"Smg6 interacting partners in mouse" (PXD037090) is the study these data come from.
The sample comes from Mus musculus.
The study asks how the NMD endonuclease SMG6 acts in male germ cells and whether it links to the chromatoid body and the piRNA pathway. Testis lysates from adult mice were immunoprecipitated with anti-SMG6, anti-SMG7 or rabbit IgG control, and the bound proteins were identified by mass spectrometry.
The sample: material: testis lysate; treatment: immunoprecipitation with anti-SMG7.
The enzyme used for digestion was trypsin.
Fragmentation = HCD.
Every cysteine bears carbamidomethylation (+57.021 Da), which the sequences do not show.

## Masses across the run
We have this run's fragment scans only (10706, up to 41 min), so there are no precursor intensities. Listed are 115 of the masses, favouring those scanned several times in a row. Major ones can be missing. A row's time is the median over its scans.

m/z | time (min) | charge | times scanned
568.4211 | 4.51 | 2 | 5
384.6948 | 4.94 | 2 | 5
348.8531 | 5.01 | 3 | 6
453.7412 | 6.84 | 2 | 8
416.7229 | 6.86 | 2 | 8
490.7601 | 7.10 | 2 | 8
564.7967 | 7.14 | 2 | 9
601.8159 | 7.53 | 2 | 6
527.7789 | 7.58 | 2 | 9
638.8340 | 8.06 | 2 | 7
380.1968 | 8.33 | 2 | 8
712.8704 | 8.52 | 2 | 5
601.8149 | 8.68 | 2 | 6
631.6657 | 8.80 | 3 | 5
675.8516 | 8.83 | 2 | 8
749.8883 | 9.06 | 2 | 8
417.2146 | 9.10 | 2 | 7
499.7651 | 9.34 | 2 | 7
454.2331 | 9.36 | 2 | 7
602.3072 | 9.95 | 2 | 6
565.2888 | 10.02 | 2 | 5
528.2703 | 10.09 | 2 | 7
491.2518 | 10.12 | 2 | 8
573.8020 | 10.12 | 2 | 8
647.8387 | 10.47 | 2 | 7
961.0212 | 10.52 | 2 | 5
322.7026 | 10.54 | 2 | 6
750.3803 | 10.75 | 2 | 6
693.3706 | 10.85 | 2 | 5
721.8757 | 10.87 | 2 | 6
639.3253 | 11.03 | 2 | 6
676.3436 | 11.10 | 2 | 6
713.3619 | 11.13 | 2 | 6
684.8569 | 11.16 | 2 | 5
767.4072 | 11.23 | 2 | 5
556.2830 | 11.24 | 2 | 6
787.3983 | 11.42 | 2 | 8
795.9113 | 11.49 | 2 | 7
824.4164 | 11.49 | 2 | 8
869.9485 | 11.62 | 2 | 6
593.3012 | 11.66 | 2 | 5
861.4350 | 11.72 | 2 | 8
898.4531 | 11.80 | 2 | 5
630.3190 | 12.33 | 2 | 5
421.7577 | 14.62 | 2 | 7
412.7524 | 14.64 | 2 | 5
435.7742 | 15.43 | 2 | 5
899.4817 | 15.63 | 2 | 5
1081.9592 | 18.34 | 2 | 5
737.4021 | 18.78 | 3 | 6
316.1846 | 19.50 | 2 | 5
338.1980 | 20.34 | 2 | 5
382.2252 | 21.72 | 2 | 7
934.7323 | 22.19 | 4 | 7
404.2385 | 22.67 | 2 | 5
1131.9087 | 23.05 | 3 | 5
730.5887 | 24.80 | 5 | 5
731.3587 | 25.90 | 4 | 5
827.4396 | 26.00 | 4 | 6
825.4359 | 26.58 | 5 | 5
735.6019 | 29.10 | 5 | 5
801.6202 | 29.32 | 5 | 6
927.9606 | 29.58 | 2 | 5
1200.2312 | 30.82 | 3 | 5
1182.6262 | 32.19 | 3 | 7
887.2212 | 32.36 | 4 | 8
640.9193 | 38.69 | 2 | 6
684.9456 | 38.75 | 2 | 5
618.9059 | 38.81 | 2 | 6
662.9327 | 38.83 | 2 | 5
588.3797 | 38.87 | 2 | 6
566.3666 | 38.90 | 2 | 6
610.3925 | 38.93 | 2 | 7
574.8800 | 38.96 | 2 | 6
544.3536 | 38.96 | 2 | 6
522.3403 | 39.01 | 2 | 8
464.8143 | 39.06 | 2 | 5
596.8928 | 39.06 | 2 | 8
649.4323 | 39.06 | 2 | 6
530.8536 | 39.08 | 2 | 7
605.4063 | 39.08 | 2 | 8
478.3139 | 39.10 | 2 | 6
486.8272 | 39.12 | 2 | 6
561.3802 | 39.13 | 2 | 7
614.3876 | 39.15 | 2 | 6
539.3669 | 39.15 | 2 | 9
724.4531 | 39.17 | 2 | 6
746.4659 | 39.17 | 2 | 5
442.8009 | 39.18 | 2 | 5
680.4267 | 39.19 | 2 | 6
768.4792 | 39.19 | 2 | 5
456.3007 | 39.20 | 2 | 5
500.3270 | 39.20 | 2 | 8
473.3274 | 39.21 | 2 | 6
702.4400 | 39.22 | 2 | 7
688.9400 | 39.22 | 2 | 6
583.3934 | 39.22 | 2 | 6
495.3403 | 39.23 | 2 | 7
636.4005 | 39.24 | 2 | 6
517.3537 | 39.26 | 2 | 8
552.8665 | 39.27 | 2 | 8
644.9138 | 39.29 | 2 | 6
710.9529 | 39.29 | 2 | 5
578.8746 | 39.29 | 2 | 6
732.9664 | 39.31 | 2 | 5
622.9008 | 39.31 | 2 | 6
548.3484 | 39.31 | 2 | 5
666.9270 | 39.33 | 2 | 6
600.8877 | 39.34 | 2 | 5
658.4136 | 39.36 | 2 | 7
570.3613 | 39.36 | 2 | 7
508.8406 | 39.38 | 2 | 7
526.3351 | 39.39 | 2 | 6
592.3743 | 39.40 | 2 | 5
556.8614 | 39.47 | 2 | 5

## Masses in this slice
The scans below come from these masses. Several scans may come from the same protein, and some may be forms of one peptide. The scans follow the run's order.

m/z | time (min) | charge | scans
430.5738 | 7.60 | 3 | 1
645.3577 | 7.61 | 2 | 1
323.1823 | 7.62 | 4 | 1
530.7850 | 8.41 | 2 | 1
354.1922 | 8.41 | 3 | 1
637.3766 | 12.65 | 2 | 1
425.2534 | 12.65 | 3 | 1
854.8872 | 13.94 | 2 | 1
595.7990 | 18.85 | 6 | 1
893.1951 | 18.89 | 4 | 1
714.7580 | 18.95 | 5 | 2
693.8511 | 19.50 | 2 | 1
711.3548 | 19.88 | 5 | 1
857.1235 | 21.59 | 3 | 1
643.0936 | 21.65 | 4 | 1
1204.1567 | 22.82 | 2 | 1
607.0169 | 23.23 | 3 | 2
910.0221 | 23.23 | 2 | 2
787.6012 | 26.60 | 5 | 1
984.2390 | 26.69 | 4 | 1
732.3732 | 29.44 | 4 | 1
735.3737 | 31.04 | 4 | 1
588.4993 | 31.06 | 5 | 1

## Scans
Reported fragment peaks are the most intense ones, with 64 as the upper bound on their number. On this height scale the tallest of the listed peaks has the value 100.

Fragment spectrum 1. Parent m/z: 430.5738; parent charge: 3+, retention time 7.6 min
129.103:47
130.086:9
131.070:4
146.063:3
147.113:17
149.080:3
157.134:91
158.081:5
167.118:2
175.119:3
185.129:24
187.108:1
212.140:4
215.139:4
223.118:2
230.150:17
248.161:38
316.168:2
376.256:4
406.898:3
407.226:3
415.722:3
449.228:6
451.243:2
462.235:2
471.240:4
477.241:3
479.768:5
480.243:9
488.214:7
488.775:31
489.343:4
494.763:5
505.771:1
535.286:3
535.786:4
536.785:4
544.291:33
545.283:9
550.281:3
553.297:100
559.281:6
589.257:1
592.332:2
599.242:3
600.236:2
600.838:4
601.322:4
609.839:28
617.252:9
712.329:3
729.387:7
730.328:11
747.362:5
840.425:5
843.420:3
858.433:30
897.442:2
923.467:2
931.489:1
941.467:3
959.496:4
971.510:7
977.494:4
Peak identities:
- y1-H2O+, 129.103
- y1-NH3+, 130.086
- y1+, 147.113
- a2+, 157.134
- b2-H2O+, 167.118
- b2+, 185.129
- y2-H2O+, 230.150
- y2+, 248.161
- y3+, 376.256
- y10+++, 406.898
- y8-H2O++, 479.768
- internal-ESRD, 488.214
- y8++, 488.775
- y4+, 489.343
- y9-H2O++, 544.291
- y9++, 553.297
- y10-H2O++, 600.838
- y10-NH3++, 601.322
- y10++, 609.839
Match: ALESRDELKTK
Probability: 99%
Alternatives: nothing close
From: Nonsense-mediated mRNA decay factor SMG7 (Smg7, Q5RJH6)

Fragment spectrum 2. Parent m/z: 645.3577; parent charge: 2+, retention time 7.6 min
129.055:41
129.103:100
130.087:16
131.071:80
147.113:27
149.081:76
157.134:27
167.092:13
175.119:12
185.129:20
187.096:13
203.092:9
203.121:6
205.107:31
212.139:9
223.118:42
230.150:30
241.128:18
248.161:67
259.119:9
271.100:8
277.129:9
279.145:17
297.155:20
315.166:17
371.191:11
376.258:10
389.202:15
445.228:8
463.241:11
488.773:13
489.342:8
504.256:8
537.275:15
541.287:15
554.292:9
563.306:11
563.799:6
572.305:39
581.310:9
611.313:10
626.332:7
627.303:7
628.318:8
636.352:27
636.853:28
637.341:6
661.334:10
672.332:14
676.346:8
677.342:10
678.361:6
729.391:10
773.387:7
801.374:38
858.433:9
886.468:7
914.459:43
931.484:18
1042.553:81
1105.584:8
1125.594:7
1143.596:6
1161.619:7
The same neutral mass as scan 1, in a different charge state and at about the same time. Shared peaks include scan 1's b2+, y1+, y2+, y3+, y4+ and y8++.
Peak identities:
- y1-H2O+, 129.103
- y1-NH3+, 130.087
- y1+, 147.113
- a2+, 157.134
- b2+, 185.129
- y2-H2O+, 230.150
- y2+, 248.161
- y3+, 376.258
- y8++, 488.773
- y4+, 489.342
- b10++, 572.305
- parent-H2O++, 636.352
- parent-H2O++ M+1, 636.853
- b6+, 672.332
- b7+, 801.374
- a8+, 886.468
- b8+, 914.459
- b9+, 1042.553
- y9+, 1105.584
- b10-H2O+, 1125.594
- b10+, 1143.596
Match: ALESRDELKTK
Probability: 99%
Alternatives: nothing close
From: Nonsense-mediated mRNA decay factor SMG7 (Smg7, Q5RJH6)

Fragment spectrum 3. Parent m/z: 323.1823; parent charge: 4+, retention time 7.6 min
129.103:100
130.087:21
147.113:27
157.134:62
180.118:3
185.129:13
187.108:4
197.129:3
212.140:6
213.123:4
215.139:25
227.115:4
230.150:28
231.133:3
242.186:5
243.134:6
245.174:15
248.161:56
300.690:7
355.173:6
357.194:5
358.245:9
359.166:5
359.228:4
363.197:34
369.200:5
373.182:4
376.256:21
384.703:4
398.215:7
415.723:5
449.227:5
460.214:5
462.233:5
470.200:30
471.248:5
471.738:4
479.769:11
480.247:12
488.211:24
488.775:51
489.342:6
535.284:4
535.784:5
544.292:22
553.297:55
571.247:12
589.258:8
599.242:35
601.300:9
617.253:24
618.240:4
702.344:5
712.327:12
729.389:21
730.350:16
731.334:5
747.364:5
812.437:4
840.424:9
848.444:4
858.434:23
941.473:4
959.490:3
The same neutral mass as scan 1, at another charge and at about the same time. Shared peaks include that scan's b2+, y1+, y2+, y3+, y4+, y8++ and y9++.
Peak identities:
- y1-H2O+, 129.103
- y1-NH3+, 130.087
- y1+, 147.113
- a2+, 157.134
- y3-NH3++, 180.118
- b2+, 185.129
- internal-LE-CO, 215.139
- y2-H2O+, 230.150
- y2-NH3+, 231.133
- internal-LK, 242.186
- internal-LE, 243.134
- y4++, 245.174
- y2+, 248.161
- y5-H2O++, 300.690
- internal-ESR-H2O, 355.173
- y3-H2O+, 358.245
- internal-SRD, 359.166
- y3-NH3+, 359.228
- y9+++, 369.200
- internal-ESR, 373.182
- y3+, 376.256
- y8-H2O++, 479.769
- internal-ESRD, 488.211
- y8++, 488.775
- y4+, 489.342
- y9-H2O++, 544.292
- y9++, 553.297
Match: ALESRDELKTK
Probability: 99%
Alternatives: nothing close
From: Nonsense-mediated mRNA decay factor SMG7 (Smg7, Q5RJH6)

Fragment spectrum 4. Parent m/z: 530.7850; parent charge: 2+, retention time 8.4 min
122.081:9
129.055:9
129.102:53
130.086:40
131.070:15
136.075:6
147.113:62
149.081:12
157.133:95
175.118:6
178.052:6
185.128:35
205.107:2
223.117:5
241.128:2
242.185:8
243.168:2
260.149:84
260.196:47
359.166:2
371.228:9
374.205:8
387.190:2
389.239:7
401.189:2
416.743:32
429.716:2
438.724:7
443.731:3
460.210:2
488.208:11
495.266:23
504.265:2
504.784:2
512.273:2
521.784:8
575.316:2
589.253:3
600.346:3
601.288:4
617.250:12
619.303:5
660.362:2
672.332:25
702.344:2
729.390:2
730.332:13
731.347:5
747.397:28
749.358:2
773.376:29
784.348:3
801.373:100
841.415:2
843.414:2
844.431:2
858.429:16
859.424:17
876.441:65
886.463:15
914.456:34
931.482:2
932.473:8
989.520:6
Relative to scan 1, the neutral mass is about 229.14 Da lighter. Recurring here: that scan's b2+ and y1+. Moved by the same mass, divided by the ion's charge: that scan's y4+ to 260.196 (y2+ here), y8++ to 374.205 (y6++ here), y9++ to 438.724 (y7++ here), y10++ to 495.266 (y8++ here).
Peak identities:
- y1-H2O+, 129.102
- y1-NH3+, 130.086
- y1+, 147.113
- a2+, 157.133
- b2+, 185.128
- y2-H2O+, 242.185
- y2-NH3+, 243.168
- y2+, 260.196
- internal-SRD, 359.166
- y3-H2O+, 371.228
- y6++, 374.205
- y3+, 389.239
- b7++, 401.189
- y7-H2O++, 429.716
- y7++, 438.724
- internal-ESRD, 488.208
- y8++, 495.266
- y4+, 504.265
- parent-H2O++, 521.784
- y5+, 660.362
- b6+, 672.332
- y6-H2O+, 729.390
- y6+, 747.397
- a7+, 773.376
- b7-NH3+, 784.348
- b7+, 801.373
- y7-H2O+, 858.429
- y7-H2O+ M+1, 859.424
- y7+, 876.441
- a8+, 886.463
- b8+, 914.456
- y8+, 989.520
Match: ALESRDELK
Probability: 99%
Alternatives: nothing close
From: Nonsense-mediated mRNA decay factor SMG7 (Smg7, Q5RJH6)

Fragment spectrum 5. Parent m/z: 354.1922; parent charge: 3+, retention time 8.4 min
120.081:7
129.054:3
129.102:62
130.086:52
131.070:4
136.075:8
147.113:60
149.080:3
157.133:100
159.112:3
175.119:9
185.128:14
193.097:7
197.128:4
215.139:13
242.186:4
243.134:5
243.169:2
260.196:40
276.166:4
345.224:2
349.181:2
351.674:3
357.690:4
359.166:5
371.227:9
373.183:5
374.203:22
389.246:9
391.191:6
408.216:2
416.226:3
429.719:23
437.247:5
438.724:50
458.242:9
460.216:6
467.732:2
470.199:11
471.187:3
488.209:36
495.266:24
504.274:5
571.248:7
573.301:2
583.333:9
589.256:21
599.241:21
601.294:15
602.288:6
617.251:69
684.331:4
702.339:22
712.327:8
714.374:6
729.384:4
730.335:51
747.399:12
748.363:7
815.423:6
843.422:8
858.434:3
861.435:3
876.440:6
The same neutral mass as scan 4, in a different charge state and at about the same time. Recurring here: that scan's b2+, y1+, y2+, y6+, y6++, y7+, y7++ and y8++.
Peak identities:
- y1-H2O+, 129.102
- y1-NH3+, 130.086
- y1+, 147.113
- a2+, 157.133
- b2+, 185.128
- internal-LE-CO, 215.139
- y2-H2O+, 242.186
- internal-LE, 243.134
- y2-NH3+, 243.169
- y2+, 260.196
- internal-SRD, 359.166
- y3-H2O+, 371.227
- internal-ESR, 373.183
- y6++, 374.203
- y7-H2O++, 429.719
- y7++, 438.724
- internal-ESRD, 488.209
- y8++, 495.266
- y6-H2O+, 729.384
- y6+, 747.399
- y7-H2O+, 858.434
- y7+, 876.440
Match: ALESRDELK
Probability: 99%
Alternatives: nothing close
From: Nonsense-mediated mRNA decay factor SMG7 (Smg7, Q5RJH6)

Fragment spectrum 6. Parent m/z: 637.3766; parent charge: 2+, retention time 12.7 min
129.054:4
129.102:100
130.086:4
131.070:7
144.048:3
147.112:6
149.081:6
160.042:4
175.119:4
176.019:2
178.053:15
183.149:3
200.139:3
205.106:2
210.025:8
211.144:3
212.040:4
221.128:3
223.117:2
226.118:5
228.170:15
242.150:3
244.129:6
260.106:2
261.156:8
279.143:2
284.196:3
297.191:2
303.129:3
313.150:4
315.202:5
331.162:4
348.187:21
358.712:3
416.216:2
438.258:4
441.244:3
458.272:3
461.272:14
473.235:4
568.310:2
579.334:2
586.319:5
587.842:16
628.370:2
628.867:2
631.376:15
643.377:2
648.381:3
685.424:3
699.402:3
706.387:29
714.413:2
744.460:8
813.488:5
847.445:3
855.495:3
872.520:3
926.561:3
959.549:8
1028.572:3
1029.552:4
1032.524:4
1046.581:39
Peak identities:
- y1-H2O+, 129.102
- y1-NH3+, 130.086
- y1+, 147.112
- b2-NH3+, 211.144
- b2+, 228.170
- internal-QL, 242.150
- y2-NH3+, 244.129
- y2+, 261.156
- internal-LGI, 284.196
- b3-H2O+, 297.191
- internal-SSQ, 303.129
- b3+, 315.202
- y3-NH3+, 331.162
- y3+, 348.187
- internal-SSQL, 416.216
- y4+, 461.272
- y11-NH3++, 579.334
- y11++, 587.842
- parent-H2O++, 628.370
- parent-NH3++, 628.867
- y6+, 631.376
- b6+, 643.377
- y7+, 744.460
- b8+, 813.488
- y8-NH3+, 855.495
- y8+, 872.520
- b9+, 926.561
- y9+, 959.549
- y10-H2O+, 1028.572
- y10-NH3+, 1029.552
- y10+, 1046.581
Match: VKSSQLGIISNK
Probability: 99%
Alternatives: nothing close
From: Nonsense-mediated mRNA decay factor SMG7 (Smg7, Q5RJH6)

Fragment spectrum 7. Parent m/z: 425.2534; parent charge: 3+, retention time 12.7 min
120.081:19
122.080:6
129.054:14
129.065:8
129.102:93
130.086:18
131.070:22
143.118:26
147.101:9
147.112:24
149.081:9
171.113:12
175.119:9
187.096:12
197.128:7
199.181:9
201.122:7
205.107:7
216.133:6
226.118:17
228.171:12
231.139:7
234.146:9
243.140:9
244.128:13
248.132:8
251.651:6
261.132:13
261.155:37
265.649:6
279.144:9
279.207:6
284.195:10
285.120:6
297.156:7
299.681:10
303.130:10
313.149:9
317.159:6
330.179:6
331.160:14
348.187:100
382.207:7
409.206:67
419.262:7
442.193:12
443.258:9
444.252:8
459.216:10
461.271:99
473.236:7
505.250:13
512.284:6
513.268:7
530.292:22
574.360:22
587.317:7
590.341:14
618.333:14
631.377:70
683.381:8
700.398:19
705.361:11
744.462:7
The same neutral mass as scan 6, in a different charge state and at about the same time. Recurring here: scan 6's b2+, y1+, y2+, y3+, y4+, y6+ and y7+.
Peak identities:
- y1-H2O+, 129.102
- y1-NH3+, 130.086
- internal-LG-CO, 143.118
- y1+, 147.112
- internal-LG, 171.113
- internal-IS, 201.122
- internal-KS, 216.133
- b2+, 228.171
- y4++, 231.139
- y2-NH3+, 244.128
- y2+, 261.155
- b5++, 265.649
- internal-LGI, 284.195
- internal-SSQ-H2O, 285.120
- internal-SSQ, 303.130
- y3-H2O+, 330.179
- y3-NH3+, 331.160
- y3+, 348.187
- y4-H2O+, 443.258
- y4+, 461.271
- b5-H2O+, 512.284
- b5-NH3+, 513.268
- b5+, 530.292
- y5+, 574.360
- y6+, 631.377
- b7+, 700.398
- y7+, 744.462
Match: VKSSQLGIISNK
Probability: 99%
Alternatives: nothing close
From: Nonsense-mediated mRNA decay factor SMG7 (Smg7, Q5RJH6)

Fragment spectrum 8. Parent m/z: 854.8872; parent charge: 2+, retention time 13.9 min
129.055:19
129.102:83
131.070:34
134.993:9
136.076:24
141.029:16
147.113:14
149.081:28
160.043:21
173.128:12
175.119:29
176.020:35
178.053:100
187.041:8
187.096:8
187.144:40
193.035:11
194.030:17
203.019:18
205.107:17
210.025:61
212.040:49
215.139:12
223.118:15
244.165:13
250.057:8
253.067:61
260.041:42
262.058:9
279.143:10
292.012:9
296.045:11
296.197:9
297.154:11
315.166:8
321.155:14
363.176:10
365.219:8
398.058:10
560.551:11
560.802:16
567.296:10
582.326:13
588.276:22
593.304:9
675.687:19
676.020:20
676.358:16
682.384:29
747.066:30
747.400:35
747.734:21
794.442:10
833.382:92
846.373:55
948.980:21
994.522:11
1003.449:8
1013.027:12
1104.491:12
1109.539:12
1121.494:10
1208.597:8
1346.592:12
Peak identities:
- imm Y, 136.076
- y1+, 175.119
- y2-NH3+, 321.155
- b2+, 363.176
- y4+, 588.276
- parent-NH3++, 846.373
- y8+, 1003.449
- y9+, 1104.491
- b9+, 1121.494
- y11+, 1346.592
Match: [Carbamyl]-YRNQTSQAESYYR
Probability: 25%
Alternatives: none of these (75%)
From: Nonsense-mediated mRNA decay factor SMG7 (Smg7, Q5RJH6), if the peptide is right

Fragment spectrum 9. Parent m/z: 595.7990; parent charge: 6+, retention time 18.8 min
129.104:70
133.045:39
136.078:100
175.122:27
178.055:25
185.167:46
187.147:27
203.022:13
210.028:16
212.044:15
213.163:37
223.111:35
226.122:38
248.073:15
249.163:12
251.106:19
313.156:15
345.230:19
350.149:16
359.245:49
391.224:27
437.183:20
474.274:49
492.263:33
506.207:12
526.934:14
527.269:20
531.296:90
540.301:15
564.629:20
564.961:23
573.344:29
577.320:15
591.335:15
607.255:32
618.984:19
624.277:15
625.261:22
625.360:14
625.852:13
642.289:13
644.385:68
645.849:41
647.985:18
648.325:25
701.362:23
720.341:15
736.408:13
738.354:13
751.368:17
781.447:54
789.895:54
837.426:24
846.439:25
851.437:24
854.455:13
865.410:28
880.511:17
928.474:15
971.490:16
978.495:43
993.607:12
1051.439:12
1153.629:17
Peak identities:
- imm C(cam), 133.045
- imm Y, 136.078
- y1+, 175.122
- internal-IV-CO, 185.167
- internal-IV, 213.163
- internal-SY-CO, 223.111
- internal-PQ, 226.122
- internal-SC, 248.073
- internal-SY, 251.106
- internal-PQS, 313.156
- b3-NH3+, 350.149
- y3+, 359.245
- y7++, 391.224
- b4-NH3+, 437.183
- y4+, 474.274
- y13+++, 526.934
- y13+++ M+1, 527.269
- y5+, 531.296
- b10++, 540.301
- y14+++, 564.629
- y14+++ M+1, 564.961
- y10++, 577.320
- y15+++, 618.984
- b6-H2O+, 624.277
- b6-NH3+, 625.261
- b6+, 642.289
- y6+, 644.385
- y11++, 645.849
- y12-NH3++, 701.362
- b7-NH3+, 738.354
- y7+, 781.447
- y13++, 789.895
- b8-NH3+, 837.426
- y14++, 846.439
- b8+, 854.455
- y8+, 880.511
- y16++, 971.490
- y10+, 1153.629
Match: QTHSSTIVKPQSSSCSYICQHCLVHLGDIAR
Probability: 90%
Alternatives: nothing close
From: Nonsense-mediated mRNA decay factor SMG7 (Smg7, Q5RJH6)
Probable co-eluting peptide: NKDQGTYEDYVEGLR/3 at m/z 596.29, with y3+ 345.230, y5+ 573.344, y6+ 736.408, y7+ 851.437

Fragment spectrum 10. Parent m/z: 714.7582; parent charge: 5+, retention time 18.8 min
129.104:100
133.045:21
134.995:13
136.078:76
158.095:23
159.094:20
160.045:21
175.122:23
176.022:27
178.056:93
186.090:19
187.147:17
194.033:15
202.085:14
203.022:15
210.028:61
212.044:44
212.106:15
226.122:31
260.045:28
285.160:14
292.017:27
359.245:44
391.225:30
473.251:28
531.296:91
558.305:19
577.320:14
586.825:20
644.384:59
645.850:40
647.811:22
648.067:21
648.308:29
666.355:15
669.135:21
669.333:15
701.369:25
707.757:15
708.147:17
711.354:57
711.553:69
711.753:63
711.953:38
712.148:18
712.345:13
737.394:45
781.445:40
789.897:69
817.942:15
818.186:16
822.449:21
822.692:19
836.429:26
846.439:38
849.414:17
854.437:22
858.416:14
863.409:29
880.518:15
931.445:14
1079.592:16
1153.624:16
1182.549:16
The same neutral mass as scan 9, in a different charge state and at about the same time. Shared peaks include that scan's y7+, y7++, y8+, y10+, y10++, y11++, y13++ and y14++.
Peak identities:
- imm C(cam), 133.045
- imm Y, 136.078
- y1-NH3+, 158.095
- y1+, 175.122
- b2-H2O+, 212.106
- internal-PQ, 226.122
- y3+, 359.245
- y7++, 391.225
- y5+, 531.296
- y10++, 577.320
- y6+, 644.384
- y11++, 645.850
- y12-NH3++, 701.369
- parent-NH3^5, 711.354
- parent-NH3^5 M+1, 711.553
- parent-NH3^5 M+2, 711.753
- parent-NH3^5 M+3, 711.953
- y7+, 781.445
- y13++, 789.897
- y14++, 846.439
- b16-H2O++, 849.414
- b16++, 858.416
- y22+++, 863.409
- y8+, 880.518
- b17-NH3++, 931.445
- b10+, 1079.592
- y10+, 1153.624
Match: QTHSSTIVKPQSSSCSYICQHCLVHLGDIAR
Probability: 90%
Alternatives: nothing close
From: Nonsense-mediated mRNA decay factor SMG7 (Smg7, Q5RJH6)

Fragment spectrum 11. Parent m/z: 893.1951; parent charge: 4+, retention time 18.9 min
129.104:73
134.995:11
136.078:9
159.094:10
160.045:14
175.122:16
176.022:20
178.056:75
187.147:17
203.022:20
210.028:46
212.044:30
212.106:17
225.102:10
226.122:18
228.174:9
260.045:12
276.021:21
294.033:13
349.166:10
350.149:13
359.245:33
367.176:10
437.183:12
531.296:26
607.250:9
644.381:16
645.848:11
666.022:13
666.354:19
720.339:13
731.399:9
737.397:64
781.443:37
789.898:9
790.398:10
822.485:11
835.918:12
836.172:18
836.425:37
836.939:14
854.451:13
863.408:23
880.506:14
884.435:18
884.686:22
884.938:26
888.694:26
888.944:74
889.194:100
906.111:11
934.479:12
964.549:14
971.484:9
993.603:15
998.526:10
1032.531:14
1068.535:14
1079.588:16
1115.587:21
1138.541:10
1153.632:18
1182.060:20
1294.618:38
The same neutral mass as scan 9, in a different charge state and at about the same time. Recurring here: that scan's y5+, y6+, y7+, y8+, y10+, y11++, y13++ and y16++.
Peak identities:
- imm Y, 136.078
- y1+, 175.122
- b2-H2O+, 212.106
- b3-H2O+, 349.166
- b3-NH3+, 350.149
- y3+, 359.245
- b3+, 367.176
- b4-NH3+, 437.183
- y5+, 531.296
- y6+, 644.381
- y11++, 645.848
- y7+, 781.443
- y13++, 789.898
- y13++ M+1, 790.398
- y29++++, 835.918
- y29++++ M+1, 836.172
- y29++++ M+2, 836.425
- b8+, 854.451
- y22+++, 863.408
- y8+, 880.506
- parent-H2O++++, 888.694
- parent-NH3++++, 888.944
- parent-NH3++++ M+1, 889.194
- y23+++, 906.111
- y16++, 971.484
- y9+, 993.603
- y28+++, 1068.535
- b10+, 1079.588
- y19++, 1138.541
- y10+, 1153.632
- y20++, 1182.060
- y22++, 1294.618
Match: QTHSSTIVKPQSSSCSYICQHCLVHLGDIAR
Probability: 90%
Alternatives: nothing close
From: Nonsense-mediated mRNA decay factor SMG7 (Smg7, Q5RJH6)

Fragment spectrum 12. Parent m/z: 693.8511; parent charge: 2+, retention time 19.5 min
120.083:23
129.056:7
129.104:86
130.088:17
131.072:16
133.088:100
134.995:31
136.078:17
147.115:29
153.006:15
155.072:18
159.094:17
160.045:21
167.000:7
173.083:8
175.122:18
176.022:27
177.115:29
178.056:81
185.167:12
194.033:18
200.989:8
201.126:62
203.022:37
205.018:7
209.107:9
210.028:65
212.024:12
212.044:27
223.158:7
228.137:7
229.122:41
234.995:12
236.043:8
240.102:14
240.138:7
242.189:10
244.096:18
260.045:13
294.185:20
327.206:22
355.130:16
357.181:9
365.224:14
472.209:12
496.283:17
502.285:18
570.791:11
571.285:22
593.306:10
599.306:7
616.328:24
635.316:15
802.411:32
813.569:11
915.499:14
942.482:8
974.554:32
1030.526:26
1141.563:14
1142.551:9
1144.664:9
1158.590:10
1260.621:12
Peak identities:
- imm F, 120.083
- y1-H2O+, 129.104
- y1-NH3+, 130.088
- y1+, 147.115
- imm W, 159.094
- a2+, 201.126
- b2+, 229.122
- y2+, 294.185
- b3+, 357.181
- y3+, 365.224
- b4+, 472.209
- y4+, 502.285
- y9-H2O++, 570.791
- y9-NH3++, 571.285
- y5-NH3+, 599.306
- y5+, 616.328
- y10-H2O++, 635.316
- y6+, 802.411
- y7+, 915.499
- y8+, 1030.526
- y9-NH3+, 1141.563
- y9+, 1158.590
Match: VEQDLWNHAFK
Probability: 90%
Alternatives: nothing close
From: Nonsense-mediated mRNA decay factor SMG7 (Smg7, Q5RJH6)

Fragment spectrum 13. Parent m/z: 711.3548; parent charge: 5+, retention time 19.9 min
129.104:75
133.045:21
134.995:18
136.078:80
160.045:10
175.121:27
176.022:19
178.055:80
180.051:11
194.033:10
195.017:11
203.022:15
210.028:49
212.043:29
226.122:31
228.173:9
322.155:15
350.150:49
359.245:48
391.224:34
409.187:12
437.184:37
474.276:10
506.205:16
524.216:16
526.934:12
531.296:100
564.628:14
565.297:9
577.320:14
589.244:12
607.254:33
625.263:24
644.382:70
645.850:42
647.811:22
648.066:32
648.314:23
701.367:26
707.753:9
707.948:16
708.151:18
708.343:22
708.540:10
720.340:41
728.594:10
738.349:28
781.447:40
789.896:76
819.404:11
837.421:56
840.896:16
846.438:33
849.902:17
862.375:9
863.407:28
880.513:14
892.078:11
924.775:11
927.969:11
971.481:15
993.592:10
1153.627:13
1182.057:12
Relative to scan 9, this peptide measures about 17.01 Da lighter. The peaks in common include that scan's y10+, y10++, y11++, y13++, y13+++, y14++, y14+++ and y16++. Moved by the same mass: scan 9's b6+ to 625.263.
Peak identities:
- imm C(cam), 133.045
- imm Y, 136.078
- y1+, 175.121
- internal-PQ, 226.122
- internal-VK, 228.173
- a3+, 322.155
- b3+, 350.150
- y3+, 359.245
- y7++, 391.224
- a4+, 409.187
- b4+, 437.184
- y4+, 474.276
- b5-H2O+, 506.205
- b5+, 524.216
- y13+++, 526.934
- y5+, 531.296
- y14+++, 564.628
- y10++, 577.320
- b6-H2O+, 607.254
- b6+, 625.263
- y6+, 644.382
- y11++, 645.850
- y12-NH3++, 701.367
- parent-H2O^5, 707.753
- parent-NH3^5, 707.948
- parent-NH3^5 M+1, 708.151
- b7-H2O+, 720.340
- b7+, 738.349
- y7+, 781.447
- y13++, 789.896
- b8-H2O+, 819.404
- b8+, 837.421
- b16-H2O++, 840.896
- y14++, 846.438
- b16++, 849.902
- y22+++, 863.407
- y8+, 880.513
- b24+++, 924.775
- y15++, 927.969
- y16++, 971.481
- y9+, 993.592
- y10+, 1153.627
- y20++, 1182.057
Match: [Gln->pyro-Glu]-QTHSSTIVKPQSSSCSYICQHCLVHLGDIAR
Probability: 90%
Alternatives: nothing close
From: Nonsense-mediated mRNA decay factor SMG7 (Smg7, Q5RJH6)

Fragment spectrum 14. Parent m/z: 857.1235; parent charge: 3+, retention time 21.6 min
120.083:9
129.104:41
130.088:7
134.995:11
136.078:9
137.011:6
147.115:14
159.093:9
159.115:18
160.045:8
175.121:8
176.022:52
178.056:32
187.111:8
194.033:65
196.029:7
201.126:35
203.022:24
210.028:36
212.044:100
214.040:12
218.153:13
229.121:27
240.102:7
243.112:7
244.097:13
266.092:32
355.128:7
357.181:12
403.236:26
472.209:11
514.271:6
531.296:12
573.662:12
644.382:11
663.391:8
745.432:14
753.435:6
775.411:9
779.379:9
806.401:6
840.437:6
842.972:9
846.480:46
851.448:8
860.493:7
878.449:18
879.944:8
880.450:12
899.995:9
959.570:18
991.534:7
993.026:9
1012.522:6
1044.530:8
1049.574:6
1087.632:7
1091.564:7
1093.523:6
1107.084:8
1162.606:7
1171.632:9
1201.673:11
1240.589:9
Against scan 12, the neutral mass is about 1182.66 Da heavier. The peaks in common include that scan's b2+, b3+, b4+ and y1+.
Peak identities:
- imm F, 120.083
- y1-H2O+, 129.104
- y1-NH3+, 130.088
- y1+, 147.115
- imm W, 159.093
- a2+, 201.126
- y2+, 218.153
- b2+, 229.121
- b3+, 357.181
- y4+, 403.236
- b4+, 472.209
- y5-NH3+, 514.271
- y5+, 531.296
- y6+, 644.382
- y7+, 745.432
- y15++, 842.972
- y8+, 846.480
- parent-NH3+++, 851.448
- y16++, 899.995
- y9+, 959.570
- y17++, 993.026
- y18++, 1049.574
- y10+, 1087.632
- b9+, 1093.523
- y19++, 1107.084
- y20-NH3++, 1162.606
- y11+, 1201.673
- b10+, 1240.589
Match: VEQDLWNHAFKNQITTLQGQAK
Probability: 90%
Alternatives: nothing close
From: Nonsense-mediated mRNA decay factor SMG7 (Smg7, Q5RJH6)

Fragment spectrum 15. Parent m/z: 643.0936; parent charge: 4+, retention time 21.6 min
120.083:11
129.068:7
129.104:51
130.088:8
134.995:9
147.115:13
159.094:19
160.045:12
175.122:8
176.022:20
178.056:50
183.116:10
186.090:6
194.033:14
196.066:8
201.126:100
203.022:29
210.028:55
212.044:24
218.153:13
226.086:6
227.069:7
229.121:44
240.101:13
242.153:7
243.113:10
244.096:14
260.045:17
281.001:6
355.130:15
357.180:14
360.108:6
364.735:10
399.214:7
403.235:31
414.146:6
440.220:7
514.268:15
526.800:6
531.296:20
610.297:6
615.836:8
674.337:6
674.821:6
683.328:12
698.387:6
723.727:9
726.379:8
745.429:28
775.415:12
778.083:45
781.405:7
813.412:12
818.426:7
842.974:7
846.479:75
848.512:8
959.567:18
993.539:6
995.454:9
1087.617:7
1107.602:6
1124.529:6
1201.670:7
Same neutral mass as scan 14, at another charge and at about the same time. The peaks in common include that scan's y4+, y5+, y7+, y8+, y9+, y10+, y11+ and y15++.
Peak identities:
- imm F, 120.083
- y1-H2O+, 129.104
- y1-NH3+, 130.088
- y1+, 147.115
- imm W, 159.094
- internal-QG, 186.090
- a2+, 201.126
- y2+, 218.153
- b2+, 229.121
- internal-QI, 242.153
- internal-NQ, 243.113
- internal-QD, 244.096
- b3+, 357.180
- y4+, 403.235
- y5-NH3+, 514.268
- y5+, 531.296
- y7+, 745.429
- y15++, 842.974
- y8+, 846.479
- y9+, 959.567
- y10+, 1087.617
- y11+, 1201.670
Match: VEQDLWNHAFKNQITTLQGQAK
Probability: 90%
Alternatives: nothing close
From: Nonsense-mediated mRNA decay factor SMG7 (Smg7, Q5RJH6)

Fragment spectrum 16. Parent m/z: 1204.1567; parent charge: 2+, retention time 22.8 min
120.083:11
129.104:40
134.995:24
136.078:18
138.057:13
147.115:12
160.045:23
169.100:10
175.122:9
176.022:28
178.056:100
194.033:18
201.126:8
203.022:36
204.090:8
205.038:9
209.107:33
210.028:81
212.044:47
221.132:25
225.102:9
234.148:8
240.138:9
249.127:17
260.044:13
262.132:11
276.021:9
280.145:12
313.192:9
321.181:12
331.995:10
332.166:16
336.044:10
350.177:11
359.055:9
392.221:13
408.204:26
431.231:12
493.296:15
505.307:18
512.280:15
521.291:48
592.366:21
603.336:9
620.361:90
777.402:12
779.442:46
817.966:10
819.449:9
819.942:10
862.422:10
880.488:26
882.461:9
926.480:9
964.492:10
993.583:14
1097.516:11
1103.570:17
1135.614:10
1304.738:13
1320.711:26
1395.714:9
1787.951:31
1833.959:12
Peak identities:
- y1-H2O+, 129.104
- imm Y, 136.078
- y1+, 147.115
- b2+, 209.107
- y2+, 234.148
- b3-H2O+, 262.132
- b3+, 280.145
- internal-AQL, 313.192
- y3+, 321.181
- y4+, 392.221
- b4+, 408.204
- a5+, 493.296
- y5+, 505.307
- b5+, 521.291
- a6+, 592.366
- b6-NH3+, 603.336
- b6+, 620.361
- b11+, 1103.570
- y12+, 1304.738
- y17+, 1787.951
Match: HAAQLVPSNGQPYNQLAILASSK
Probability: 90%
Alternatives: nothing close
From: Nonsense-mediated mRNA decay factor SMG7 (Smg7, Q5RJH6)

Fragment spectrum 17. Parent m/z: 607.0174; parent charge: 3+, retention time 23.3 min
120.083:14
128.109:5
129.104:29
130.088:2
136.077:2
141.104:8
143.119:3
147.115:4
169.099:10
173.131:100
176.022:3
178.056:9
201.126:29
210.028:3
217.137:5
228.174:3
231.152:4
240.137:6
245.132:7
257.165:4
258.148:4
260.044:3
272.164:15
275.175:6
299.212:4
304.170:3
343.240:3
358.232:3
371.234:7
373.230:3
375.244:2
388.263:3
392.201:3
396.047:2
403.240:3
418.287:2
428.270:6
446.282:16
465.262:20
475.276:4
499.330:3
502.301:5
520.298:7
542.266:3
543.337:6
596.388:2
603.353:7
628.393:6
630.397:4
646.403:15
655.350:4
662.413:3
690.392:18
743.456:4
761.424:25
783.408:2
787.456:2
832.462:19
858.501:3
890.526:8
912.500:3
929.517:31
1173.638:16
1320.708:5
Peak identities:
- imm F, 120.083
- y1-H2O+, 129.104
- y1-NH3+, 130.088
- internal-PA-CO, 141.104
- y1+, 147.115
- internal-PA, 169.099
- a2+, 173.131
- b2+, 201.126
- internal-FP-CO, 217.137
- internal-VK, 228.174
- internal-PAA, 240.137
- internal-FP, 245.132
- y2-H2O+, 257.165
- y2-NH3+, 258.148
- b3+, 272.164
- y2+, 275.175
- internal-AVK, 299.212
- a4+, 343.240
- b4+, 371.234
- internal-KFP, 373.230
- internal-VKF, 375.244
- y3+, 388.263
- internal-FPF, 392.201
- internal-AVKF, 446.282
- y9++, 465.262
- b5+, 499.330
- y4+, 502.301
- internal-KFPF, 520.298
- internal-PAASTN, 542.266
- y5+, 603.353
- b6-H2O+, 628.393
- b6+, 646.403
- y6+, 690.392
- b7+, 743.456
- y7+, 761.424
- y8+, 832.462
- b8+, 890.526
- y9+, 929.517
- y11+, 1173.638
- y12+, 1320.708
Match: SIAVKFPFPAASTNLQK
Probability: 90%
Alternatives: nothing close
From: Nonsense-mediated mRNA decay factor SMG7 (Smg7, Q5RJH6)

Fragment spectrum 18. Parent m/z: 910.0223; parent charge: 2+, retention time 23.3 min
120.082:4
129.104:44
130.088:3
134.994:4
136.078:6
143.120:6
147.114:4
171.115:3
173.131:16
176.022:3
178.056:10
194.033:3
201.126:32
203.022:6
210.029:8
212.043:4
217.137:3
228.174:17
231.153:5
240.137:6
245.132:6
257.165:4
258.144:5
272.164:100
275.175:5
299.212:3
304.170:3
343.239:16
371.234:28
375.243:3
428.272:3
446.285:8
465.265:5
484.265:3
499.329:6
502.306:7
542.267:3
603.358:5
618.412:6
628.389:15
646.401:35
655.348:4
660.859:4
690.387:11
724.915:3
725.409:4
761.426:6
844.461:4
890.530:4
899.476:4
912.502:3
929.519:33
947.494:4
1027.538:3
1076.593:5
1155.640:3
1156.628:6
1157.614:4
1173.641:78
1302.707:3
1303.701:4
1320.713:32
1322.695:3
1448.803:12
Same neutral mass as scan 17, at another charge and at about the same time. Recurring here: scan 17's y4+, y5+, y6+, y7+, y9+, y9++, y11+ and y12+.
Peak identities:
- imm F, 120.082
- y1-H2O+, 129.104
- y1-NH3+, 130.088
- internal-AV-CO, 143.120
- y1+, 147.114
- internal-AV, 171.115
- a2+, 173.131
- b2+, 201.126
- internal-FP-CO, 217.137
- internal-VK, 228.174
- internal-PAA, 240.137
- internal-FP, 245.132
- y2-H2O+, 257.165
- b3+, 272.164
- y2+, 275.175
- internal-AVK, 299.212
- a4+, 343.239
- b4+, 371.234
- internal-VKF, 375.243
- internal-AVKF, 446.285
- y9++, 465.265
- internal-PFPAA, 484.265
- b5+, 499.329
- y4+, 502.306
- internal-PAASTN, 542.267
- y5+, 603.358
- b6-H2O+, 628.389
- b6+, 646.401
- y12++, 660.859
- y6+, 690.387
- y13++, 724.915
- y7+, 761.426
- b8+, 890.530
- y9+, 929.519
- y10+, 1076.593
- y11-H2O+, 1155.640
- y11+, 1173.641
- y12-H2O+, 1302.707
- y12-H2O+ M+1, 1303.701
- y12+, 1320.713
- y13+, 1448.803
Match: SIAVKFPFPAASTNLQK
Probability: 90%
Alternatives: nothing close
From: Nonsense-mediated mRNA decay factor SMG7 (Smg7, Q5RJH6)

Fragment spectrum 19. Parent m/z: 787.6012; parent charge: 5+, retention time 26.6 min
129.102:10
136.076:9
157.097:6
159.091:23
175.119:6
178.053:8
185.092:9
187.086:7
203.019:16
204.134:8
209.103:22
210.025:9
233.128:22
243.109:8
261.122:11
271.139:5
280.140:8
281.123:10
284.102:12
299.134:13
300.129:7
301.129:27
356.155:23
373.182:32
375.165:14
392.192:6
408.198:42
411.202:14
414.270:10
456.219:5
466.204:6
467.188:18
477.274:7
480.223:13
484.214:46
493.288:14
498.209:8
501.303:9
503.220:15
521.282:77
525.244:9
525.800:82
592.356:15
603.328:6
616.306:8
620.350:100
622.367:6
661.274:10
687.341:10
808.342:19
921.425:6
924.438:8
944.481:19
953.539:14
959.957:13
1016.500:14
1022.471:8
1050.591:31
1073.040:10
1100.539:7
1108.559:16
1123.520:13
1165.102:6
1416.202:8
Against scan 16, this peptide measures about 1526.67 Da heavier. Recurring here: scan 16's b2+, b3+, b4+, b5+ and b6+.
Peak identities:
- imm Y, 136.076
- internal-PS-CO, 157.097
- y1+, 175.119
- internal-PS, 185.092
- b2+, 209.103
- internal-PY-CO, 233.128
- internal-NQ, 243.109
- internal-PY, 261.122
- internal-AAQ, 271.139
- b3+, 280.140
- internal-PSN-H2O, 281.123
- internal-PSN, 299.134
- internal-NGQ, 300.129
- internal-PSNG, 356.155
- internal-PYN, 375.165
- b4+, 408.198
- internal-PSNGQ, 484.214
- a5+, 493.288
- y3+, 498.209
- internal-QPYN, 503.220
- b5+, 521.282
- a6+, 592.356
- b6-NH3+, 603.328
- internal-PYNQL, 616.306
- b6+, 620.350
- y4+, 661.274
- y10++, 687.341
- y5+, 808.342
- y6+, 921.425
- y15++, 924.438
- y24+++, 944.481
- y16++, 959.957
- y17++, 1016.500
- y7+, 1022.471
- y18++, 1073.040
- y19++, 1108.559
- y8+, 1123.520
- y20++, 1165.102
- y24++, 1416.202
Match: HAAQLVPSNGQPYNQLAILASSKGDHLTTIFYYCR
Probability: 99%
Alternatives: nothing close
From: Nonsense-mediated mRNA decay factor SMG7 (Smg7, Q5RJH6)

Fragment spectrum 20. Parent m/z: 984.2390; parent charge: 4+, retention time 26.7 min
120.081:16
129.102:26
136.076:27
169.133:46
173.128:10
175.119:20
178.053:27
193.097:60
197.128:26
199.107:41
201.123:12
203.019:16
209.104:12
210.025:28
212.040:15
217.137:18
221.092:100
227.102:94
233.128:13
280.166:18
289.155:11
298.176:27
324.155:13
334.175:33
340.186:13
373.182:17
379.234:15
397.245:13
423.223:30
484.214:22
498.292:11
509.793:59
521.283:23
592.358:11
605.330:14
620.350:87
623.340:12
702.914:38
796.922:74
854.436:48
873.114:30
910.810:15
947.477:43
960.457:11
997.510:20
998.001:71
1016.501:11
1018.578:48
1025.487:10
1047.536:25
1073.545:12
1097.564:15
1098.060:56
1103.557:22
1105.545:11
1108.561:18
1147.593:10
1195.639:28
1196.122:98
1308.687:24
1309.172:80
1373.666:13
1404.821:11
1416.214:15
Same neutral mass as scan 19, at another charge and at about the same time. The peaks in common include that scan's b2+, b5+, b6+, y1+, y17++, y19++ and y24++.
Peak identities:
- imm F, 120.081
- imm Y, 136.076
- y1+, 175.119
- b2+, 209.104
- b5+, 521.283
- a6+, 592.358
- b6+, 620.350
- b25+++, 854.436
- y17++, 1016.501
- b11+, 1103.557
- y29+++, 1105.545
- y19++, 1108.561
- y10+, 1373.666
- y24++, 1416.214
Match: HAAQLVPSNGQPYNQLAILASSKGDHLTTIFYYCR
Probability: 60%
Alternatives: none of these (40%)
From: Nonsense-mediated mRNA decay factor SMG7 (Smg7, Q5RJH6), if the peptide is right

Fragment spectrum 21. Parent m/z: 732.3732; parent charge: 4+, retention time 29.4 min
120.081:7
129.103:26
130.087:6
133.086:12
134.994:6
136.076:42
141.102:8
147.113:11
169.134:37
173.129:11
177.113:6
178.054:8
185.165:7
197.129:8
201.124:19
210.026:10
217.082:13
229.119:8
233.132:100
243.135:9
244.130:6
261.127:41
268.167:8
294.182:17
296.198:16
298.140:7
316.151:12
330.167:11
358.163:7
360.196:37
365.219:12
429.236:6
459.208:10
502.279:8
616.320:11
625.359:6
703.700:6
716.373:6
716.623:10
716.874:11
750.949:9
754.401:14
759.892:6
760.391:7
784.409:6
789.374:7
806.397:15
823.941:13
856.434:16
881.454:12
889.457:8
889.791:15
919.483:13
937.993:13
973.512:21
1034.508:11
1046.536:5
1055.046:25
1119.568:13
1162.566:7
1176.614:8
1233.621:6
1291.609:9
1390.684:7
Relative to scan 12, this peptide measures about 1539.78 Da heavier. Recurring here: scan 12's y1+, y2+, y3+, y4+ and y5+.
Peak identities:
- imm F, 120.081
- y1-H2O+, 129.103
- y1-NH3+, 130.087
- imm Y, 136.076
- y1+, 147.113
- internal-VT-CO, 173.129
- b2-CH4SO+, 197.129
- internal-VT, 201.124
- internal-TD, 217.082
- internal-DL, 229.119
- a2+, 233.132
- internal-LE, 243.135
- internal-DK, 244.130
- b2+, 261.127
- y2+, 294.182
- b3-CH4SO+, 296.198
- internal-VTD-H2O, 298.140
- internal-VTD, 316.151
- internal-TDL, 330.167
- internal-DLE, 358.163
- b3+, 360.196
- y3+, 365.219
- internal-LVTD, 429.236
- internal-TDLE, 459.208
- y4+, 502.279
- y5+, 616.320
- b6-CH4SO+, 625.359
- y17+++, 703.700
- parent-CH4SO++++, 716.373
- parent-CH4SO++++ M+1, 716.623
- parent-CH4SO++++ M+2, 716.874
- b7-CH4SO+, 754.401
- y12++, 759.892
- b13-NH3++, 760.391
- y19+++, 784.409
- y6-NH3+, 789.374
- y6+, 806.397
- y13++, 823.941
- y21+++, 856.434
- y14++, 881.454
- y22+++, 889.457
- y22+++ M+1, 889.791
- y7+, 919.483
- y15++, 937.993
- y16++, 973.512
- y8+, 1034.508
- y17-NH3++, 1046.536
- y17++, 1055.046
- y18++, 1119.568
- y9+, 1162.566
- y20++, 1233.621
- y10+, 1291.609
- y11+, 1390.684
Match: M[Oxidation]LVTDLEYALDKKVEQDLW[Trp->Kynurenin]NHAFK
Probability: 90%
Alternatives: nothing close
From: Nonsense-mediated mRNA decay factor SMG7 (Smg7, Q5RJH6)

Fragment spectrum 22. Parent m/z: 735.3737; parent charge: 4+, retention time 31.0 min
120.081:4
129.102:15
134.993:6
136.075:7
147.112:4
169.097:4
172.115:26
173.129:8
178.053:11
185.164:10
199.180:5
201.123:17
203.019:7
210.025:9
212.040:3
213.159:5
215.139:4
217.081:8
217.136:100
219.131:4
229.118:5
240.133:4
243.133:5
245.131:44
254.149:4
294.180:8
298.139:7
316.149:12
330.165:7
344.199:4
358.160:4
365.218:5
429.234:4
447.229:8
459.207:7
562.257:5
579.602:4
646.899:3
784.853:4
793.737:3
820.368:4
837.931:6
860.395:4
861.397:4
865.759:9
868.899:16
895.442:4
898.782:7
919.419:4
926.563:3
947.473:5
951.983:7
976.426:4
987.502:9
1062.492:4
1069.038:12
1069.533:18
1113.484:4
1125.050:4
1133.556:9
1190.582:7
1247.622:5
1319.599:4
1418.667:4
Against scan 12, this peptide measures about 1551.78 Da heavier. Shared peaks include scan 12's y1+, y2+ and y3+.
Peak identities:
- imm F, 120.081
- y1-H2O+, 129.102
- imm Y, 136.075
- y1+, 147.112
- internal-VT-CO, 173.129
- internal-LV-CO, 185.164
- internal-VT, 201.123
- internal-LV, 213.159
- internal-LE-CO, 215.139
- internal-TD, 217.081
- a2+, 217.136
- internal-DL, 229.118
- internal-LE, 243.133
- b2+, 245.131
- y2+, 294.180
- internal-VTD-H2O, 298.139
- internal-VTD, 316.149
- internal-TDL, 330.165
- b3+, 344.199
- internal-DLE, 358.160
- y3+, 365.218
- internal-LVTD, 429.234
- internal-TDLE, 459.207
- y19+++, 793.737
- y13++, 837.931
- y21+++, 865.759
- y14++, 895.442
- y22+++, 898.782
- y7+, 947.473
- y15++, 951.983
- y16++, 987.502
- y8+, 1062.492
- y17++, 1069.038
- y17++ M+1, 1069.533
- y18-NH3++, 1125.050
- y18++, 1133.556
- y20++, 1247.622
- y10+, 1319.599
- y11+, 1418.667
Match: MLVTDLEYALDKKVEQDLW[Dioxidation]NHAFK
Probability: 85%
Alternatives: none of these (15%)
From: Nonsense-mediated mRNA decay factor SMG7 (Smg7, Q5RJH6)

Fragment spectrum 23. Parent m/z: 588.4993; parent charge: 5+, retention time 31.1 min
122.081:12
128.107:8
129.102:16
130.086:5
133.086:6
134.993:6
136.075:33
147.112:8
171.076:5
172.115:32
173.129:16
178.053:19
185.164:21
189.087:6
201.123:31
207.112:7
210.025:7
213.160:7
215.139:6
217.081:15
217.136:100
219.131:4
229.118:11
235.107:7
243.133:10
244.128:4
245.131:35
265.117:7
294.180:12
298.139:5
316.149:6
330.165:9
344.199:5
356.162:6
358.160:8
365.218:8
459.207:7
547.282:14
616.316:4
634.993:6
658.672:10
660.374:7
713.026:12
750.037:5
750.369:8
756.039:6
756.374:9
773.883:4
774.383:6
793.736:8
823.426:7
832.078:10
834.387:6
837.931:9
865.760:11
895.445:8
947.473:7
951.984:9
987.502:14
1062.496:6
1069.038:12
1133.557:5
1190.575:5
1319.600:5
Same neutral mass as scan 22, at another charge and at about the same time. Recurring here: that scan's y13++, y14++, y15++, y16++, y17++, y18++, y19+++ and y21+++.
Peak identities:
- y1-H2O+, 129.102
- y1-NH3+, 130.086
- imm Y, 136.075
- y1+, 147.112
- internal-VT-CO, 173.129
- internal-LV-CO, 185.164
- internal-TD-CO, 189.087
- internal-VT, 201.123
- internal-YA-CO, 207.112
- internal-LV, 213.160
- internal-LE-CO, 215.139
- internal-TD, 217.081
- a2+, 217.136
- internal-DL, 229.118
- internal-YA, 235.107
- internal-LE, 243.133
- internal-DK, 244.128
- b2+, 245.131
- y2+, 294.180
- internal-VTD-H2O, 298.139
- internal-VTD, 316.149
- internal-TDL, 330.165
- b3+, 344.199
- internal-DLE, 358.160
- y3+, 365.218
- internal-TDLE, 459.207
- y5+, 616.316
- y15+++, 634.993
- y16+++, 658.672
- y17+++, 713.026
- y18+++, 756.039
- y18+++ M+1, 756.374
- y12++, 773.883
- y12++ M+1, 774.383
- y19+++, 793.736
- y20+++, 832.078
- y6+, 834.387
- y13++, 837.931
- y21+++, 865.760
- y14++, 895.445
- y7+, 947.473
- y15++, 951.984
- y16++, 987.502
- y8+, 1062.496
- y17++, 1069.038
- y18++, 1133.557
- y10+, 1319.600
Match: MLVTDLEYALDKKVEQDLW[Dioxidation]NHAFK
Probability: 90%
Alternatives: nothing close
From: Nonsense-mediated mRNA decay factor SMG7 (Smg7, Q5RJH6)

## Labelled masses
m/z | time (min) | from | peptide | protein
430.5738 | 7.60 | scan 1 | ALESRDELKTK | Smg7
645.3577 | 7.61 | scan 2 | ALESRDELKTK | Smg7
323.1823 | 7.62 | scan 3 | ALESRDELKTK | Smg7
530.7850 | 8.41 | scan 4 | ALESRDELK | Smg7
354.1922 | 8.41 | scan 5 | ALESRDELK | Smg7
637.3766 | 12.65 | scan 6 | VKSSQLGIISNK | Smg7
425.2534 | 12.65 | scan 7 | VKSSQLGIISNK | Smg7
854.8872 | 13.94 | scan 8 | [Carbamyl]-YRNQTSQAESYYR (only a guess) | Smg7, if the peptide is right
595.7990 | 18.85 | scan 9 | QTHSSTIVKPQSSSCSYICQHCLVHLGDIAR | Smg7
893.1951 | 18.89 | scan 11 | QTHSSTIVKPQSSSCSYICQHCLVHLGDIAR | Smg7
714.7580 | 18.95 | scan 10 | QTHSSTIVKPQSSSCSYICQHCLVHLGDIAR | Smg7
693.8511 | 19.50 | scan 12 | VEQDLWNHAFK | Smg7
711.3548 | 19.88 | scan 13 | [Gln->pyro-Glu]-QTHSSTIVKPQSSSCSYICQHCLVHLGDIAR | Smg7
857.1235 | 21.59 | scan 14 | VEQDLWNHAFKNQITTLQGQAK | Smg7
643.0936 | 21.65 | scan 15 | VEQDLWNHAFKNQITTLQGQAK | Smg7
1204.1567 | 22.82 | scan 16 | HAAQLVPSNGQPYNQLAILASSK | Smg7
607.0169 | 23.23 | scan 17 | SIAVKFPFPAASTNLQK | Smg7
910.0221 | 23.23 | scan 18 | SIAVKFPFPAASTNLQK | Smg7
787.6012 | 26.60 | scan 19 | HAAQLVPSNGQPYNQLAILASSKGDHLTTIFYYCR | Smg7
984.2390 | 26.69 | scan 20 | HAAQLVPSNGQPYNQLAILASSKGDHLTTIFYYCR (uncertain) | Smg7, if the peptide is right
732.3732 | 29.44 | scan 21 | M[Oxidation]LVTDLEYALDKKVEQDLW[Trp->Kynurenin]NHAFK | Smg7
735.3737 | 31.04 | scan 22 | MLVTDLEYALDKKVEQDLW[Dioxidation]NHAFK | Smg7
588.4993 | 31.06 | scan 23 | MLVTDLEYALDKKVEQDLW[Dioxidation]NHAFK | Smg7

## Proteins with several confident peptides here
- Scans 1, 2, 3, 4, 5, 6, 7, 9, 10, 11, 12, 13, 14, 15, 16, 17, 18, 19, 21, 22 and 23: 10 peptides of Nonsense-mediated mRNA decay factor SMG7 (Smg7, Q5RJH6). These scans cover residues 43-77, 121-163, 177-228 and 233-243 of its 1138 residues. Scans 8 and 20 may belong here too.